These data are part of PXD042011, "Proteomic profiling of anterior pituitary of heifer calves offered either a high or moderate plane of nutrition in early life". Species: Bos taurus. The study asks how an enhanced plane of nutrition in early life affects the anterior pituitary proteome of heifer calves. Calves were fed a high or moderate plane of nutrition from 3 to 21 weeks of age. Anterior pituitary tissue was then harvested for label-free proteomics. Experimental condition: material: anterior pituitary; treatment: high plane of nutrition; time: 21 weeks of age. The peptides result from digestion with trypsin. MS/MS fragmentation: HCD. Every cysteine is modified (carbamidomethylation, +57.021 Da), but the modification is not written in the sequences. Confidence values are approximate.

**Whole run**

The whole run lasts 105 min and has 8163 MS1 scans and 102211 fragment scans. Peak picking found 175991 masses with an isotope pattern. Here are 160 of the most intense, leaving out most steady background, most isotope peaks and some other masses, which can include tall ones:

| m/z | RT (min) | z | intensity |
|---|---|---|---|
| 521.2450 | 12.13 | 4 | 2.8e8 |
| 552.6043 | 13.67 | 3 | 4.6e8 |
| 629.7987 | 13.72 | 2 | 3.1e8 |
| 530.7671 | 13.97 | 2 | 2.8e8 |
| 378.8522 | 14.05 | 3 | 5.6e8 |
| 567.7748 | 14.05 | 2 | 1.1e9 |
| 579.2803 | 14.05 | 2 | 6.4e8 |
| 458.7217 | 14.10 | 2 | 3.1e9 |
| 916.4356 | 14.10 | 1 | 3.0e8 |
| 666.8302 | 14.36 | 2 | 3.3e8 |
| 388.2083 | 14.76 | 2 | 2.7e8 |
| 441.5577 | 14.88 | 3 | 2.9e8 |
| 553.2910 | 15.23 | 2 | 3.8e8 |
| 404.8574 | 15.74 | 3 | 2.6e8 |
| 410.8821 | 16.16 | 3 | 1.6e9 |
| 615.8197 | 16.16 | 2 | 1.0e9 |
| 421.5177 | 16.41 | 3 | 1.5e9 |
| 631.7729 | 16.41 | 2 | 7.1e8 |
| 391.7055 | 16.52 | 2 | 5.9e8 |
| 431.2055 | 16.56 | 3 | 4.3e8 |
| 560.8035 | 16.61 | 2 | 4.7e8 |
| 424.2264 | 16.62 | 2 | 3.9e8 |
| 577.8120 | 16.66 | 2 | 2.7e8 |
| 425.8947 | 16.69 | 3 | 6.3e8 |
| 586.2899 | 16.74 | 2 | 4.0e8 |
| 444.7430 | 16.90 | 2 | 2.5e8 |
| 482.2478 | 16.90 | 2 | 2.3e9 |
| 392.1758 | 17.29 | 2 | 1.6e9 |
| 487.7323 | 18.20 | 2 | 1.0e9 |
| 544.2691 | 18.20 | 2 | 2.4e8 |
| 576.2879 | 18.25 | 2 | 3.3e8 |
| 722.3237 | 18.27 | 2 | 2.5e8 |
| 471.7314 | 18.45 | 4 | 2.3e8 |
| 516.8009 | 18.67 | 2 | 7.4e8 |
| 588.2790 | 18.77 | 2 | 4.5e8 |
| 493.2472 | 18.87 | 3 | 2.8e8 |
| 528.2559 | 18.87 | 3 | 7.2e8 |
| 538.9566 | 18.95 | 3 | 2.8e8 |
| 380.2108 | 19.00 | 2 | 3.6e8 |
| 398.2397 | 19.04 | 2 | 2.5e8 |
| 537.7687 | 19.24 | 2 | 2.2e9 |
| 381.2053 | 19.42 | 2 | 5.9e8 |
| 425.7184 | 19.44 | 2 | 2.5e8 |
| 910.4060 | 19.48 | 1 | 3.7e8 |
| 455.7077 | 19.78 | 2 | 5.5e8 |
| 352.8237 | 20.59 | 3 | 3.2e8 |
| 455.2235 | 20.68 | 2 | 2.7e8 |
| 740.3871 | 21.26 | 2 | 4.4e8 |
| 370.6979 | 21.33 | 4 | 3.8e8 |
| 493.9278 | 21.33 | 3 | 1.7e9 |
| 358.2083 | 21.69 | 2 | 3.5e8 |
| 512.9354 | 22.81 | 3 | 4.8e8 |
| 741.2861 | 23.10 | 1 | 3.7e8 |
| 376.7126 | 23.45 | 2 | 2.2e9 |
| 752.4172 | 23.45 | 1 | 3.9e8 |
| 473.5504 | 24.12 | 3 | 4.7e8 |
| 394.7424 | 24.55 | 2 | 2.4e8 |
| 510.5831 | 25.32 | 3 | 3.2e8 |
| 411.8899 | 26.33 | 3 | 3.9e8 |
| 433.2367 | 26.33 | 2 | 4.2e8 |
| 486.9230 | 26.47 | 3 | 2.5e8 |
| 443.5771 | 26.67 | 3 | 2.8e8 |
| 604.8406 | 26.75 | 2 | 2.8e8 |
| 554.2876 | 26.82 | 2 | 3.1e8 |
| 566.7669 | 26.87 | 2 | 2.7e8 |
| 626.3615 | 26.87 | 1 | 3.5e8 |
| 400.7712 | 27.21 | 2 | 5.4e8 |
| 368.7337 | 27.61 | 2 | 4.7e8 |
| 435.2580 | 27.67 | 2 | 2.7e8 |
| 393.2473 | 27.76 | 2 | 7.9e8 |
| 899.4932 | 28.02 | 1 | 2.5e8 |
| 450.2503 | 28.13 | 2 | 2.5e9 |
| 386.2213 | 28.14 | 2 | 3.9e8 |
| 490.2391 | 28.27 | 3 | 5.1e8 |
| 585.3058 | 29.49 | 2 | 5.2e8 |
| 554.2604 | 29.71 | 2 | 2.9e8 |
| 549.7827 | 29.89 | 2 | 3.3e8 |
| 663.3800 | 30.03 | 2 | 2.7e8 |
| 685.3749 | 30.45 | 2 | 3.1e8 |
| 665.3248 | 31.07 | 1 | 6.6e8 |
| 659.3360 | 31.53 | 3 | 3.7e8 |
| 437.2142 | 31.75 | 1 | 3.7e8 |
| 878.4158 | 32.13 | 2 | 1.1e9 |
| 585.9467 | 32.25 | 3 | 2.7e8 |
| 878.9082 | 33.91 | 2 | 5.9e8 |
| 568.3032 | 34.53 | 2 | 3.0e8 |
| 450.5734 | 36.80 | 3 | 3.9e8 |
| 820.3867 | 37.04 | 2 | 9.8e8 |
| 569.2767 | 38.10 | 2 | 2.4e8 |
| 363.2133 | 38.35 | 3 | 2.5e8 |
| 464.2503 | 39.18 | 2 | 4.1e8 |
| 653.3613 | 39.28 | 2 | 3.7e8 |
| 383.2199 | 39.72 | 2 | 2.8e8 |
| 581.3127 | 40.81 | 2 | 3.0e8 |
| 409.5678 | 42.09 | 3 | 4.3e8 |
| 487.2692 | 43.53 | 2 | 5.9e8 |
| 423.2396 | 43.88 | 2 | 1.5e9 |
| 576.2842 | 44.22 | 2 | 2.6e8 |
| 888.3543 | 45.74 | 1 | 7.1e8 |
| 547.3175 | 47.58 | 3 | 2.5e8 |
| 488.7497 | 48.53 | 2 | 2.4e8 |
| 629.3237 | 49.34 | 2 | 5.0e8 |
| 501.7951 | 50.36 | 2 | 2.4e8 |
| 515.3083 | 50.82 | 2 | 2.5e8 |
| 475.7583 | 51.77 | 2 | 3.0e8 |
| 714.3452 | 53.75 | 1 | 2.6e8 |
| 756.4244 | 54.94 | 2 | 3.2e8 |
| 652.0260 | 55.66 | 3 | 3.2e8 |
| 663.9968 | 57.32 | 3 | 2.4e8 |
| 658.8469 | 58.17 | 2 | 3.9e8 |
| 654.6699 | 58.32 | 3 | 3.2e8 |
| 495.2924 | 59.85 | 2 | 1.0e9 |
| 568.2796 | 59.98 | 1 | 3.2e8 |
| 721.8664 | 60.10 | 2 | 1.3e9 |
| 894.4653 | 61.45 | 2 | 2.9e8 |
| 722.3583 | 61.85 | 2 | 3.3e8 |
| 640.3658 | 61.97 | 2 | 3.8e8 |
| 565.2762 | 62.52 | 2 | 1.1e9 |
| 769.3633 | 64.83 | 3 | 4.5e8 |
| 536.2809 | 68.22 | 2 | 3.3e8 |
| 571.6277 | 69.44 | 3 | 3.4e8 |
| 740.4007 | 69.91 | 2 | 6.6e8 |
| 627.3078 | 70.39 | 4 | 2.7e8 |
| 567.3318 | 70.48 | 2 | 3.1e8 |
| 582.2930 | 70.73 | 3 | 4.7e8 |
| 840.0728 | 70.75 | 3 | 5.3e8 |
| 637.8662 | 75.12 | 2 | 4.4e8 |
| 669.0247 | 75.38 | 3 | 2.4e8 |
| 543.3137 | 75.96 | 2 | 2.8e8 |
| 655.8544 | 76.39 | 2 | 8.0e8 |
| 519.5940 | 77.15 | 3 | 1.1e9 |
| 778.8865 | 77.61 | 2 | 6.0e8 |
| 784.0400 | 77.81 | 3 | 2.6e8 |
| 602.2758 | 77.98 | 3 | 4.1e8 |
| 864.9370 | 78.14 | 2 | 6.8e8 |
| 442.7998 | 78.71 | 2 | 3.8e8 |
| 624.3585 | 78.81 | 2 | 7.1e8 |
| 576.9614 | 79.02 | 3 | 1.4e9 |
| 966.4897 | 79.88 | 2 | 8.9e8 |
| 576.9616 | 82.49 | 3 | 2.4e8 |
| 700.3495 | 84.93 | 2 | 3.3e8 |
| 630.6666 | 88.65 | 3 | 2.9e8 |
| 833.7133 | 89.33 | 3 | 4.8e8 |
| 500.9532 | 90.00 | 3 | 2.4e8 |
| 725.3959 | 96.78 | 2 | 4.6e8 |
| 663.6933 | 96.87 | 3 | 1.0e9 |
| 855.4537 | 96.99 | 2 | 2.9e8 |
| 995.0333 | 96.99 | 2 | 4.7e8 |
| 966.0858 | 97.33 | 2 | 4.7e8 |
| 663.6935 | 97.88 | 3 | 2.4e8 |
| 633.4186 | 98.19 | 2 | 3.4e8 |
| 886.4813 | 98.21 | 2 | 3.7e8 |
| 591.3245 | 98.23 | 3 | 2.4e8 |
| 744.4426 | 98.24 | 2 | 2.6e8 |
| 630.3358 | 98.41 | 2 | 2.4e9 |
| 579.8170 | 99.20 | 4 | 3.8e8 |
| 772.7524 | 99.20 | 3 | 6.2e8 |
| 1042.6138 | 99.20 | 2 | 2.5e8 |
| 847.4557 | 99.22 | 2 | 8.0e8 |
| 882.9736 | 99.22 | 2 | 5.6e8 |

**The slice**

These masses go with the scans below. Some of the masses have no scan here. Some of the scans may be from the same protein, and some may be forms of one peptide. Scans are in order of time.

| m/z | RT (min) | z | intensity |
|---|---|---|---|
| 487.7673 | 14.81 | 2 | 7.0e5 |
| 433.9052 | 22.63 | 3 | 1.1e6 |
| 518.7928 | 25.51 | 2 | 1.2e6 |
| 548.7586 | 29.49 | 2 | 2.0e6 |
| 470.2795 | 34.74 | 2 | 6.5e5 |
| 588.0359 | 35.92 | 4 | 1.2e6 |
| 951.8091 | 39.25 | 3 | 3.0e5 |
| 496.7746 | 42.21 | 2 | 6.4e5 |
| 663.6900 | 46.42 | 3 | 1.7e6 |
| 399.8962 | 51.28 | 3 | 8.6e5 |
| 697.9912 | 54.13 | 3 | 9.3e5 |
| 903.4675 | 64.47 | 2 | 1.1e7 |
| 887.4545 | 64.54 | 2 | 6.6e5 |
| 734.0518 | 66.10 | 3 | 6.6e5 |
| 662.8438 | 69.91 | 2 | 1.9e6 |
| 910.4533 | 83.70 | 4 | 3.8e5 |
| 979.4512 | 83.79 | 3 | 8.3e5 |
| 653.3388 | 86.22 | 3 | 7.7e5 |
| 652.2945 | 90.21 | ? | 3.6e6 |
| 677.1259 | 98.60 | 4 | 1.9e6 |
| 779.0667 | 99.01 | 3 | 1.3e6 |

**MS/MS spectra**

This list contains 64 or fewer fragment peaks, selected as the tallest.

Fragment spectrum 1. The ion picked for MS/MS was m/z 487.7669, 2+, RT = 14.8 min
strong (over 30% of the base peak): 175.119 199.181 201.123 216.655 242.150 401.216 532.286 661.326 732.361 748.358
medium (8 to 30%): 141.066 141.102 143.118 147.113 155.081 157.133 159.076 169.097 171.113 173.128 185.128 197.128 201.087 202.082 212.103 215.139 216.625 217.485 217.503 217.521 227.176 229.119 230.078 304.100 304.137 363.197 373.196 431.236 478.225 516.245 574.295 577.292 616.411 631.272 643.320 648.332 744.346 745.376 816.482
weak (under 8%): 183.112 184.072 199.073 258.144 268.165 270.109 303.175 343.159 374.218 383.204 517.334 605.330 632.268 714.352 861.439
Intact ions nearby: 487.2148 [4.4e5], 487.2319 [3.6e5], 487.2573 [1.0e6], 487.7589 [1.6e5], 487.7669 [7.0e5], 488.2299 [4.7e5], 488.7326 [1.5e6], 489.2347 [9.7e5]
Hits:
1) LLSSSSPQR (confidence 99%)
Protein: Endoglin (ENG, A0AAF6DM78)
Ions assigned: 175.119 = y1 | 199.181 = a2 | 227.176 = b2 | 303.175 = y2 | 383.204 = y3-NH3 | 574.295 = y5 | 643.320 = y6-H2O | 661.326 = y6 | 748.358 = y7 | 861.439 = y8

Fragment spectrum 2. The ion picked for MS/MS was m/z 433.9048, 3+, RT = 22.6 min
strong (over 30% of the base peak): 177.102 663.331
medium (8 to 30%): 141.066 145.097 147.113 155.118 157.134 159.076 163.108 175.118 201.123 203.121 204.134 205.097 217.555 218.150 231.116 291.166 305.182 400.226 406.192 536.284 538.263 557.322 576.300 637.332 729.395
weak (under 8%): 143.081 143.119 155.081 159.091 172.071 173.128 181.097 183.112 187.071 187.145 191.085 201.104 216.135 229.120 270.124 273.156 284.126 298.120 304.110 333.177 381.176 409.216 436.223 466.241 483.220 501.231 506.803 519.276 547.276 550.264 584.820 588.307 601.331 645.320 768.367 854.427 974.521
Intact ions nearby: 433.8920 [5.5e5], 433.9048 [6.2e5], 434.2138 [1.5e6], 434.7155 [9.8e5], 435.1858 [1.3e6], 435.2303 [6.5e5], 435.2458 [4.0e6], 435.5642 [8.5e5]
Hits:
1) GETLRTELPQR (confidence 90%)
Protein: procollagen-lysine 5-dioxygenase (PLOD3, F1MET0)
Ions assigned: 159.076 = a2 | 175.118 = y1 | 187.071 = b2 | 400.226 = y3 | 506.803 = y8++ | 557.322 = y9++

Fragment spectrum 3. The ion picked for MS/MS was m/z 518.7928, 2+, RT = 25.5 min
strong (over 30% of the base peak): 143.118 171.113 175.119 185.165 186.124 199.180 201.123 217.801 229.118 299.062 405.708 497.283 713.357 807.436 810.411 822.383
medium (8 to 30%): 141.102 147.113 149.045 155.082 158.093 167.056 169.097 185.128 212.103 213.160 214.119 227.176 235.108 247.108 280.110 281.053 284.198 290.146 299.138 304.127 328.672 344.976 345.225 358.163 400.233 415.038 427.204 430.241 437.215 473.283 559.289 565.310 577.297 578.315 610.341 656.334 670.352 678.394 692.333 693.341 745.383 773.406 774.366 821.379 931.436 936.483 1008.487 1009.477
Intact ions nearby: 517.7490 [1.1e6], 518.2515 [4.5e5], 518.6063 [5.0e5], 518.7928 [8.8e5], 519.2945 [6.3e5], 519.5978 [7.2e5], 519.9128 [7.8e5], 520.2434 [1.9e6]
Hits:
1) ILPGPEASPR (confidence 99%)
Protein: Endoglin (ENG, A0AAF6DM78)
Ions assigned: 158.093 = y1-NH3 | 175.119 = y1 | 199.180 = a2 | 227.176 = b2 | 328.672 = y6++ | 405.708 = y8++ | 430.241 = y4 | 559.289 = y5 | 656.334 = y6 | 713.357 = y7 | 810.411 = y8

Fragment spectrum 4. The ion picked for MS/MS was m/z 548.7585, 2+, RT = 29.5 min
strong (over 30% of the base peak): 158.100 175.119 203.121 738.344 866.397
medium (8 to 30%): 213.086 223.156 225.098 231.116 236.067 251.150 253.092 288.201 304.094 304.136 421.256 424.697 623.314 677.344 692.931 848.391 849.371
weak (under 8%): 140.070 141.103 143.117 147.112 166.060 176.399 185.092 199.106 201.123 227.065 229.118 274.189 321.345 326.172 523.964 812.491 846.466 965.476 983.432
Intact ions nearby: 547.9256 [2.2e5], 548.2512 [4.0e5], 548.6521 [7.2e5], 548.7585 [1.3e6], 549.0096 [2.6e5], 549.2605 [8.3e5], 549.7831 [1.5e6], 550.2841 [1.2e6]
Hits:
1) MVQDSDFVR (confidence 99%)
Protein: Peptidyl-prolyl cis-trans isomerase FKBP10 (FKBP10, Q2HJ89)
Ions assigned: 175.119 = y1 | 203.121 = a2 | 231.116 = b2 | 274.189 = y2 | 421.256 = y3 | 424.697 = y7-H2O++ | 623.314 = y5 | 738.344 = y6 | 848.391 = y7-H2O | 849.371 = y7-NH3 | 866.397 = y7 | 965.476 = y8

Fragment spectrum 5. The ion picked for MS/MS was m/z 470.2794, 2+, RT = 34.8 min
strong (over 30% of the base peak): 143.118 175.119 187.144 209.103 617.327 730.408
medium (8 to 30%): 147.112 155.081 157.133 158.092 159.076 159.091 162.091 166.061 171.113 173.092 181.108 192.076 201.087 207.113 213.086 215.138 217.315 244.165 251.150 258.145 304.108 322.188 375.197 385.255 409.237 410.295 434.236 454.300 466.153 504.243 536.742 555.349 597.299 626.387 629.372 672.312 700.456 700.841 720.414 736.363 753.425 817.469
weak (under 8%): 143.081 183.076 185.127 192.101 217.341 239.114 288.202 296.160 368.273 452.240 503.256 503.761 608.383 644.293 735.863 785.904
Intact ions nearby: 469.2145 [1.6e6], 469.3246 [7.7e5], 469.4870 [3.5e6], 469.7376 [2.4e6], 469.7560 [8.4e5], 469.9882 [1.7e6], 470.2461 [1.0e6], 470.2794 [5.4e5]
Hits:
1) EALATPLPK (confidence 90%)
Protein: UPF0415 protein C7orf25 homolog (Q1LZE8)
Ions assigned: 147.112 = y1 | 173.092 = a2 | 183.076 = b2-H2O | 201.087 = b2 | 244.165 = y2 | 296.160 = b3-H2O | 454.300 = y4 | 555.349 = y5 | 626.387 = y6

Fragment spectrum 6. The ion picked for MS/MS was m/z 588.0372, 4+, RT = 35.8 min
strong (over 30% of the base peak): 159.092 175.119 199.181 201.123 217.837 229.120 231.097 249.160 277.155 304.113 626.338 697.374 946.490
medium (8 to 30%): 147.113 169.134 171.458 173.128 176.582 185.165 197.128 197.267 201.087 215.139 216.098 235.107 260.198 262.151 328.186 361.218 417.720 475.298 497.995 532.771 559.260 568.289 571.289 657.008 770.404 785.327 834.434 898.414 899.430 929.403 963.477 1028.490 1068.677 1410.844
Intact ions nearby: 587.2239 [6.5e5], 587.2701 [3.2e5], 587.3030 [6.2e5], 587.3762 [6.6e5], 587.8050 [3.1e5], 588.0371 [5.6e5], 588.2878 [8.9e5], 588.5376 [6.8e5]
Hits:
1) AKLDNLDEEWATEHAHQVSR (confidence 99%)
Protein: Protein odr-4 homolog (ODR4, F1N582)
Ions assigned: 159.092 = imm W | 175.119 = y1 | 262.151 = y2 | 361.218 = y3 | 417.720 = y7++ | 568.289 = y10++ | 626.338 = y5 | 697.374 = y6 | 770.404 = b7 | 834.434 = y7 | 963.477 = y8 | 1028.490 = b9

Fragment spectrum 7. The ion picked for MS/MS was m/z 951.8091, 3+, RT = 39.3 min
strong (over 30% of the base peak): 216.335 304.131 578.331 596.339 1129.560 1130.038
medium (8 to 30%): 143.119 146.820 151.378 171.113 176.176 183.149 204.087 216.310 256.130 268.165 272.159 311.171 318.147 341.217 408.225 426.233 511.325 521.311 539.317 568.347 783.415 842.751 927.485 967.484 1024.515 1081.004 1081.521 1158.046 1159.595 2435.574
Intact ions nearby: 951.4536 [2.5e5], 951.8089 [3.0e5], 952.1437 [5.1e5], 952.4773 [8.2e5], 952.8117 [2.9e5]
Hits: unassigned

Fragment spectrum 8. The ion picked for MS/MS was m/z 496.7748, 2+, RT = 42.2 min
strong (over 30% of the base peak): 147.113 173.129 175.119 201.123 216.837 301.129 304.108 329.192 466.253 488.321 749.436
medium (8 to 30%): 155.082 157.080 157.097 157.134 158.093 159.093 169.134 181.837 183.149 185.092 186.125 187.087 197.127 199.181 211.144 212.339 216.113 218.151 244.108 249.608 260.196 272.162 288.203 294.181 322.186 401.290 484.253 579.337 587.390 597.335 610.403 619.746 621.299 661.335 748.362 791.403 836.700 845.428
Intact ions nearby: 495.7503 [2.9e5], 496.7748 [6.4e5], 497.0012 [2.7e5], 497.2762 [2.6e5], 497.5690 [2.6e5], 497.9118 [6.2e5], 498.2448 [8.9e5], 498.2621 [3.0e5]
Hits:
1) GWGLLHPGR (confidence 99%)
Protein: procollagen-lysine 5-dioxygenase (PLOD3, F1MET0)
Ions assigned: 158.093 = y1-NH3 | 159.093 = imm W | 175.119 = y1 | 216.113 = a2 | 244.108 = b2 | 301.129 = b3 | 329.192 = y3 | 466.253 = y4 | 579.337 = y5 | 749.436 = y7

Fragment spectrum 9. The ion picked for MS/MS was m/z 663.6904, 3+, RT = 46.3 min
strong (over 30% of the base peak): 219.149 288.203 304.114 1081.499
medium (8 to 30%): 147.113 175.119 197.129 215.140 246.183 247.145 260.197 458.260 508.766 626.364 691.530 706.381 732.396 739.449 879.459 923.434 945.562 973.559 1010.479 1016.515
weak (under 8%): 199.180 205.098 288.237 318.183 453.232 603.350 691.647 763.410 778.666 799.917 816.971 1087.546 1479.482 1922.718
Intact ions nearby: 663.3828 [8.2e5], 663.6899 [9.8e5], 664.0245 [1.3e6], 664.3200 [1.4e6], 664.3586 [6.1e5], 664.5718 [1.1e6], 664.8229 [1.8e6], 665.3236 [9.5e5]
Hits:
1) RVPATTLYAHFEQTNIK (confidence 99%)
Protein: 54 kDa nucleoporin (NUP54, A0AAA9TE19)
Ions assigned: 147.113 = y1 | 260.197 = y2 | 458.260 = y4-NH3 | 508.766 = y8++ | 603.350 = y5 | 626.364 = b6 | 732.396 = y6 | 739.449 = b7 | 799.917 = b14-NH3++ | 879.459 = y7 | 973.559 = b9 | 1016.515 = y8 | 1087.546 = y9

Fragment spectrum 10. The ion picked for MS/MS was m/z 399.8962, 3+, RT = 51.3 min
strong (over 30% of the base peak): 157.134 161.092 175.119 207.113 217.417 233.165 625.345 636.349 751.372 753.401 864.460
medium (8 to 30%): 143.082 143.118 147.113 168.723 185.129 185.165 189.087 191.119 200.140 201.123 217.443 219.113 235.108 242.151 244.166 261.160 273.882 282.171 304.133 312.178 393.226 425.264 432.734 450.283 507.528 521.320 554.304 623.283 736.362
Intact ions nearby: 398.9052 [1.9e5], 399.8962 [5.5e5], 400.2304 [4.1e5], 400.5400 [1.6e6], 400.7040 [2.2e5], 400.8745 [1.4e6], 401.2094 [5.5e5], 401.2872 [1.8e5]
Hits:
1) LFALQAEIHR (confidence 99%)
Protein: WD repeat-containing protein 91 (WDR91, Q2HJE1)
Ions assigned: 175.119 = y1 | 233.165 = a2 | 261.160 = b2 | 312.178 = y2 | 425.264 = y3 | 554.304 = y4 | 625.345 = y5 | 753.401 = y6

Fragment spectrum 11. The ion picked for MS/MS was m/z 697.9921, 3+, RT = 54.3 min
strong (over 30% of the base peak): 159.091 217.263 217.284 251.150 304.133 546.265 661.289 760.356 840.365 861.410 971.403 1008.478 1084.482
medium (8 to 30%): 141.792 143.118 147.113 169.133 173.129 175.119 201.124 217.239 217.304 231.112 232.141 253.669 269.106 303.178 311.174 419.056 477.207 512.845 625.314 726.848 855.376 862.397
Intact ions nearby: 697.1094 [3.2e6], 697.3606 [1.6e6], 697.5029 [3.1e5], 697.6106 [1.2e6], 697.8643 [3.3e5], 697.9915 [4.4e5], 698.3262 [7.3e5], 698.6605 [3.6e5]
Hits:
1) MHSPQTSAMLFTVDNEAGR (confidence 99%)
Protein: Alanine--tRNA ligase (AARS1, A0AAA9T5V4)
Ions assigned: 173.129 = int. TV-CO | 175.119 = y1 | 201.124 = int. TV | 232.141 = y2 | 269.106 = b2 | 303.178 = y3 | 477.207 = b9-H2O++ | 546.265 = y5 | 661.289 = y6 | 760.356 = y7 | 840.365 = b8 | 861.410 = y8 | 971.403 = b9 | 1008.478 = y9 | 1084.482 = b10

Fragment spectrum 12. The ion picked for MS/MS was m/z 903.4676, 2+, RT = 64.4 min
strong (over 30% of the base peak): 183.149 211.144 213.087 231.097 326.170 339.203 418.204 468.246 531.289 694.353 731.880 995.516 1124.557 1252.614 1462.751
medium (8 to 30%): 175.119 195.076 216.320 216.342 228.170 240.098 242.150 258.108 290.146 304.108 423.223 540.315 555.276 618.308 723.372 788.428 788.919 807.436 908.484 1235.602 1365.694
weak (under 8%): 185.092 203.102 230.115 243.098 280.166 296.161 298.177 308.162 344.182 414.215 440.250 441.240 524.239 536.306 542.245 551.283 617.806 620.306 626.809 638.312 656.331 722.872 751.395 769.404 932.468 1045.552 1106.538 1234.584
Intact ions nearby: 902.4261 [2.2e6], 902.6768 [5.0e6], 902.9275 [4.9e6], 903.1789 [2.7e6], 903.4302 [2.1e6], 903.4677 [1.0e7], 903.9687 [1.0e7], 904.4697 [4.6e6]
Hits:
1) ETIPLQESTLYLQDR (confidence 75%)
Ions assigned: 175.119 = y1 | 183.149 = int. IP-CO | 203.102 = a2 | 211.144 = int. IP | 213.087 = b2-H2O | 230.115 = int. QE-CO | 231.097 = b2 | 240.098 = int. QE-H2O | 242.150 = int. LQ | 258.108 = int. QE | 290.146 = y2 | 326.170 = b3-H2O | 339.203 = int. PLQ | 344.182 = b3 | 418.204 = y3 | 423.223 = b4-H2O | 468.246 = int. PLQE | 531.289 = y4 | 536.306 = b5-H2O | 555.276 = int. PLQES | 617.806 = y10-H2O++ | 618.308 = y10-H2O++ isotope | 626.809 = y10++ | 694.353 = y5 | 722.872 = y12-H2O++ | 723.372 = y12-NH3++ | 731.880 = y12++ | 788.428 = y13++ | 807.436 = y6 | 908.484 = y7 | 995.516 = y8 | 1106.538 = y9-H2O | 1124.557 = y9 | 1252.614 = y10 | 1365.694 = y11 | 1462.751 = y12

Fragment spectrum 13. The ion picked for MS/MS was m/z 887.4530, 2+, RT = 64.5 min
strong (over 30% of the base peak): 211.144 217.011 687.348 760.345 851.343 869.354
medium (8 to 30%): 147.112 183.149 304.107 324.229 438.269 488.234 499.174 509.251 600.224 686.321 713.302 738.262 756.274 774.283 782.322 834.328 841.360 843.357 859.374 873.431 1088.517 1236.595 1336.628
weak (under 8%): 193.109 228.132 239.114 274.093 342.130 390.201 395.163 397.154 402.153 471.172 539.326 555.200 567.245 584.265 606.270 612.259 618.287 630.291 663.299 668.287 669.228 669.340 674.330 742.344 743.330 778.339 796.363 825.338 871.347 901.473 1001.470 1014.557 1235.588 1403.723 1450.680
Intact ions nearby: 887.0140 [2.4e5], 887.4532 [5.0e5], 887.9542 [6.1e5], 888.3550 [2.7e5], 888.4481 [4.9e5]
Hits:
1) PLLNTFSQLPGSENEK (confidence 99%)
Protein: THO complex subunit 1 (THOC1, A0AAA9TKY6)
Ions assigned: 147.112 = y1 | 183.149 = a2 | 211.144 = b2 | 324.229 = b3 | 390.201 = y3 | 438.269 = b4 | 539.326 = b5 | 606.270 = y5 | 618.287 = y11++ | 663.299 = y6 | 742.344 = y7-H2O | 743.330 = y7-NH3 | 760.345 = y7 | 873.431 = y8 | 901.473 = b8 | 1001.470 = y9 | 1014.557 = b9 | 1088.517 = y10 | 1235.588 = y11 | 1236.595 = y11 isotope | 1336.628 = y12 | 1450.680 = y13

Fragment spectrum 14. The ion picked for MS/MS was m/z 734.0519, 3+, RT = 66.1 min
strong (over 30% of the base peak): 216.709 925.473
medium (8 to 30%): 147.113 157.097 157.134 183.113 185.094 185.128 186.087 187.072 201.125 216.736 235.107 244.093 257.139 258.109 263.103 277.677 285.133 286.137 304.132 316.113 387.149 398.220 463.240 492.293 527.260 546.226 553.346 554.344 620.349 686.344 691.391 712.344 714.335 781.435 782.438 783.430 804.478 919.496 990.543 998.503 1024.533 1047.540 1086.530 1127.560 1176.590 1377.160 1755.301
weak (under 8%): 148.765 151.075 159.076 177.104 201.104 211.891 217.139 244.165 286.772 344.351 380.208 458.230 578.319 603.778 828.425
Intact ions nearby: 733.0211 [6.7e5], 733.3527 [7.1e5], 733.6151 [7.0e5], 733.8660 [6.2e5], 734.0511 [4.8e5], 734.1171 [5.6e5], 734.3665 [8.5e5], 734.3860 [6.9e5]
Hits:
1) HIIQQAIDAGEVPSYNAFVK (confidence 99%)
Protein: DnaJ homolog subfamily C member 9 (DNAJC9, A0A3Q1NAY5)
Ions assigned: 147.113 = y1 | 244.093 = int. DAG | 258.109 = int. AGE | 286.137 = int. GEV | 463.240 = y8++ | 492.293 = b4 | 578.319 = y5 | 620.349 = b5 | 691.391 = b6 | 804.478 = b7 | 828.425 = y7 | 919.496 = b8 | 925.473 = y8 | 990.543 = b9 | 1024.533 = y9 | 1047.540 = b10 | 1176.590 = b11

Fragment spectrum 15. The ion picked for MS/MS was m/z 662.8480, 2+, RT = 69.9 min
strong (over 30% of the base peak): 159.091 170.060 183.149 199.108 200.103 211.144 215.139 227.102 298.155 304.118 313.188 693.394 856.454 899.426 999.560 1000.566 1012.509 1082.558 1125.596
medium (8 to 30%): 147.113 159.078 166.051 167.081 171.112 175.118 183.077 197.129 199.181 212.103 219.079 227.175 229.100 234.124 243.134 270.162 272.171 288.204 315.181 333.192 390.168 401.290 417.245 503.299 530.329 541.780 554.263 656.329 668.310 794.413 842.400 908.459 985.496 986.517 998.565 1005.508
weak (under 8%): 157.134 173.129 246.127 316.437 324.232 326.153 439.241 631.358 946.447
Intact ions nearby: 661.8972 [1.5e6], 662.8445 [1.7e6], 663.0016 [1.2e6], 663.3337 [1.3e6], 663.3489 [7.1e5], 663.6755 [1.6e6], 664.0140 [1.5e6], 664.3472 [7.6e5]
Hits:
1) AQLIGFYDEIR (confidence 99%)
Protein: Inter-alpha-trypsin inhibitor heavy chain H5 (ITIH5, A2VE29)
Ions assigned: 175.118 = y1 | 183.077 = b2-NH3 | 200.103 = b2 | 288.204 = y2 | 313.188 = b3 | 417.245 = y3 | 842.400 = y6 | 899.426 = y7 | 908.459 = b8 | 1012.509 = y8 | 1125.596 = y9

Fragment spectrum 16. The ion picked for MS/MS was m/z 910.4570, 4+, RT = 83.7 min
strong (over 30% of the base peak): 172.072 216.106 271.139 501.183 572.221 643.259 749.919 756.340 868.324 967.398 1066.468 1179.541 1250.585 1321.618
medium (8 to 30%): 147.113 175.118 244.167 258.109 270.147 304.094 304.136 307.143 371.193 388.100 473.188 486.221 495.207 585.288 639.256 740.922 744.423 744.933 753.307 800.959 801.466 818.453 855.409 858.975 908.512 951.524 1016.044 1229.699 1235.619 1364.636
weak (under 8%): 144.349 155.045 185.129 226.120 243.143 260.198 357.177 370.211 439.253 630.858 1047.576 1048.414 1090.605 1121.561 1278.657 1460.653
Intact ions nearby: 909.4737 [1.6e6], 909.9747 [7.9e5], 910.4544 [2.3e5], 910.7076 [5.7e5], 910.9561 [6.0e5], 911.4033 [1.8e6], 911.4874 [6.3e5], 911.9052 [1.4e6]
Hits:
1) GNVVALVHDSGDAEDEESDVLLNGLSHQSHLILR (confidence 90%)
Protein: Elongator complex protein 6 (ELP6, E1BNP5)
Ions assigned: 155.045 = b2-NH3 | 172.072 = b2 | 175.118 = y1 | 243.143 = a3 | 271.139 = b3 | 370.211 = b4 | 630.858 = y11++ | 744.423 = y13++ | 800.959 = y14++ | 801.466 = y14++ isotope | 951.524 = y17++ | 1016.044 = y18++ | 1090.605 = y9 | 1235.619 = b13 | 1364.636 = b14

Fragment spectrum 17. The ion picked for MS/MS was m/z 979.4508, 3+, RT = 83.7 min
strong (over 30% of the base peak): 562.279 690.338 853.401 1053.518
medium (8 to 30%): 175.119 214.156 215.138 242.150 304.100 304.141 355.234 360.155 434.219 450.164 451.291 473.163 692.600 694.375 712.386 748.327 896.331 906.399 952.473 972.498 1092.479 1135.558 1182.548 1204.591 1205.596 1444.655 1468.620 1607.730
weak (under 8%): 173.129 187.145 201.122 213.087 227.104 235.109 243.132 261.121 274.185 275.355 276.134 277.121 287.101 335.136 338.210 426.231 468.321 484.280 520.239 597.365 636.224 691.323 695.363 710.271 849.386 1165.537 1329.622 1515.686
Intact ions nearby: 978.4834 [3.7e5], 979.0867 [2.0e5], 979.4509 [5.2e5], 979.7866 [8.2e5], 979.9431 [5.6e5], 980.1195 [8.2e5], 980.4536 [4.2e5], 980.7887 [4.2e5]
Hits:
1) QLIIEDPYYGNDADFETVYQQCVR (confidence 99%)
Protein: Low molecular weight phosphotyrosine protein phosphatase (ACP1, P11064)
Ions assigned: 173.129 = int. TV-CO | 175.119 = y1 | 201.122 = int. TV | 213.087 = int. DP | 214.156 = a2 | 242.150 = b2 | 274.185 = y2 | 277.121 = int. FE | 287.101 = int. GND | 335.136 = int. YGN | 338.210 = b3-NH3 | 355.234 = b3 | 434.219 = y3 | 450.164 = int. YGND | 451.291 = b4-NH3 | 468.321 = b4 | 562.279 = y4 | 597.365 = b5 | 690.338 = y5 | 694.375 = b6-H2O | 695.363 = b6-NH3 | 712.386 = b6 | 853.401 = y6 | 952.473 = y7 | 972.498 = b8 | 1053.518 = y8 | 1135.558 = b9 | 1165.537 = y9-NH3 | 1182.548 = y9 | 1329.622 = y10 | 1444.655 = y11 | 1515.686 = y12 | 1607.730 = b14

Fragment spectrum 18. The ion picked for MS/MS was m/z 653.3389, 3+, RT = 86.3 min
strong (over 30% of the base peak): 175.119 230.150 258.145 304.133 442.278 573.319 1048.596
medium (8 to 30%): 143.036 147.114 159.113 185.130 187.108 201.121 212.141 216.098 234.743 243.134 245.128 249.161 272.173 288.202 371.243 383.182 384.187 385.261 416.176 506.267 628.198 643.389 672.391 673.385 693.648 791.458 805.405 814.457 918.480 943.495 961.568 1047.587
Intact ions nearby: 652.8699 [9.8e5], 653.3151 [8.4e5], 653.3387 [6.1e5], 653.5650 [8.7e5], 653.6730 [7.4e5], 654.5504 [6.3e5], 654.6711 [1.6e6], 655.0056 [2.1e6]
Hits:
1) SVNTEAVSQVEAAVMAVPR (confidence 99%)
Protein: KN motif and ankyrin repeat domains 1 (KANK1, F1N1B8)
Ions assigned: 159.113 = a2 | 175.119 = y1 | 187.108 = b2 | 258.145 = int. AVS | 272.173 = y2 | 371.243 = y3 | 384.187 = b4-H2O | 416.176 = int. NTEA | 442.278 = y4 | 573.319 = y5 | 672.391 = y6 | 814.457 = y8 | 943.495 = y9

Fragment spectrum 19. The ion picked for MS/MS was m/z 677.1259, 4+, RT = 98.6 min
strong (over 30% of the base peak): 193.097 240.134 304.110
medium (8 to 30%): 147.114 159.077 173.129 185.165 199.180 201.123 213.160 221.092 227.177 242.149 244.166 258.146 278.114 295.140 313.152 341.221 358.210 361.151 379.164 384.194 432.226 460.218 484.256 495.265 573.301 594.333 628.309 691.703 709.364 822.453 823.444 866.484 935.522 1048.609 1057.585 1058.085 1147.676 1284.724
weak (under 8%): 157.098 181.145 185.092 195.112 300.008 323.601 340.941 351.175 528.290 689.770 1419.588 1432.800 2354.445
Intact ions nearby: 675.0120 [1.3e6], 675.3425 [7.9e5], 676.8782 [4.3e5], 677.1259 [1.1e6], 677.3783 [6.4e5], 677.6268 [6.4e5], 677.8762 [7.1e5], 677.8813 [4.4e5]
Hits:
1) GYGTVIPSQASLVFHVLLIDVHNPK with an M+1 precursor (confidence 98%)
Protein: Peptidyl-prolyl cis-trans isomerase FKBP10 (FKBP10, Q2HJ89)
Ions assigned: 147.114 = y1 | 157.098 = int. PS-CO | 159.077 = int. GT | 173.129 = int. TV-CO | 185.092 = int. PS | 185.165 = int. VI-CO | 193.097 = a2 | 199.180 = int. LL-CO | 201.123 = int. TV | 213.160 = int. VI | 221.092 = b2 | 227.177 = int. LL | 240.134 = int. GTV-H2O | 244.166 = y2 | 258.146 = int. GTV | 278.114 = b3 | 295.140 = int. PSQ-H2O | 313.152 = int. PSQ | 351.175 = int. VHN | 358.210 = y3 | 361.151 = b4-H2O | 379.164 = b4 | 460.218 = b5-H2O | 495.265 = y4 | 573.301 = b6-H2O | 594.333 = y5 | 709.364 = y6 | 822.453 = y7 | 935.522 = y8 | 1048.609 = y9 | 1057.585 = y19++ | 1058.085 = y19++ isotope | 1147.676 = y10 | 1284.724 = y11

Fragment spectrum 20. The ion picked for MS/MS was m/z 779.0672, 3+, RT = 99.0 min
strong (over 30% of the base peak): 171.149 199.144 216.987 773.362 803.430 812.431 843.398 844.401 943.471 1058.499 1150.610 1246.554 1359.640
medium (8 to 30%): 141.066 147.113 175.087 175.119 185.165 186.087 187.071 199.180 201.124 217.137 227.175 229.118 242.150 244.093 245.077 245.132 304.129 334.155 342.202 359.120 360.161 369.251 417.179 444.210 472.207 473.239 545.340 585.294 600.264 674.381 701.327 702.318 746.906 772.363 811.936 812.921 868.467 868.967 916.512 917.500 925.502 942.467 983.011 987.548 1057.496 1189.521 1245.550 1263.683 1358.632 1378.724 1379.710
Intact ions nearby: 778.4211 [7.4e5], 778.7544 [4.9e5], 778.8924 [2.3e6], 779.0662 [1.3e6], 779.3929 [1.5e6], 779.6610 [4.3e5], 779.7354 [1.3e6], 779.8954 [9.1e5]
Hits:
1) GAGGEDLIMLDIYAIEELREK (confidence 99%)
Protein: Alanine--tRNA ligase (AARS1, A0AAA9T5V4)
Ions assigned: 147.113 = y1 | 186.087 = b3 | 244.093 = int. GGE | 342.202 = int. DLI | 359.120 = int. GGED | 360.161 = int. MLD | 545.340 = y4 | 600.264 = b7 | 674.381 = y5 | 803.430 = y6 | 811.936 = y13++ | 812.431 = y13++ isotope | 844.401 = b9 | 868.467 = y14++ | 868.967 = y14++ isotope | 916.512 = y7 | 987.548 = y8 | 1150.610 = y9 | 1263.683 = y10 | 1378.724 = y11

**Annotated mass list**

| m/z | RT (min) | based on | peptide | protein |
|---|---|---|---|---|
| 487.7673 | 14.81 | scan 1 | LLSSSSPQR | ENG |
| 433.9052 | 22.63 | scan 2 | GETLRTELPQR | PLOD3 |
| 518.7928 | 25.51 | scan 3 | ILPGPEASPR | ENG |
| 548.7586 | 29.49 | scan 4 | MVQDSDFVR | FKBP10 |
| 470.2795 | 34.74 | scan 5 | EALATPLPK | UPF0415 protein C7orf25 homolog (Q1LZE8) |
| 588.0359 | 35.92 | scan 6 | AKLDNLDEEWATEHAHQVSR | ODR4 |
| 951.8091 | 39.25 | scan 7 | unassigned | - |
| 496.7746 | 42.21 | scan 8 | GWGLLHPGR | PLOD3 |
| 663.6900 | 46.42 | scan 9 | RVPATTLYAHFEQTNIK | NUP54 |
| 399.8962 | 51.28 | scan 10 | LFALQAEIHR | WDR91 |
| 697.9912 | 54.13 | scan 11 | MHSPQTSAMLFTVDNEAGR | AARS1 |
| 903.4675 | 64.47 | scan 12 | ETIPLQESTLYLQDR (uncertain) | - |
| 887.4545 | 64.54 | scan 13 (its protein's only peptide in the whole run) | PLLNTFSQLPGSENEK | THOC1 (rests on one peptide) |
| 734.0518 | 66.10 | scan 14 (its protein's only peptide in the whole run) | HIIQQAIDAGEVPSYNAFVK | DNAJC9 (rests on one peptide) |
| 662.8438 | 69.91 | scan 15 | AQLIGFYDEIR | ITIH5 |
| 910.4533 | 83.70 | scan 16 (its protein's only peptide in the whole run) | GNVVALVHDSGDAEDEESDVLLNGLSHQSHLILR | ELP6 (rests on one peptide) |
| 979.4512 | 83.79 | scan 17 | QLIIEDPYYGNDADFETVYQQCVR | ACP1 |
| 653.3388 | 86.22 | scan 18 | SVNTEAVSQVEAAVMAVPR | KANK1 |
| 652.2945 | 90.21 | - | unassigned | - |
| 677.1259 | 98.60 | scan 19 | GYGTVIPSQASLVFHVLLIDVHNPK with an M+1 precursor | FKBP10 |
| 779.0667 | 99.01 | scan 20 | GAGGEDLIMLDIYAIEELREK | AARS1 |

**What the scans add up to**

- Scans 1 and 3: 2 peptides of Endoglin (ENG, A0AAF6DM78). These scans cover residues 215-224 and 422-430 of its 649 residues.
- Scans 2 and 8: 2 peptides of procollagen-lysine 5-dioxygenase (PLOD3, F1MET0). These scans cover residues 482-492 and 719-727 of its 751 residues.
- Scans 4 and 19: 2 peptides of Peptidyl-prolyl cis-trans isomerase FKBP10 (FKBP10, Q2HJ89). These scans cover residues 171-179 and 242-266 of its 583 residues.
- Scans 11 and 20: 2 peptides of Alanine--tRNA ligase (AARS1, A0AAA9T5V4). These scans cover residues 523-543 and 947-965 of its 1035 residues.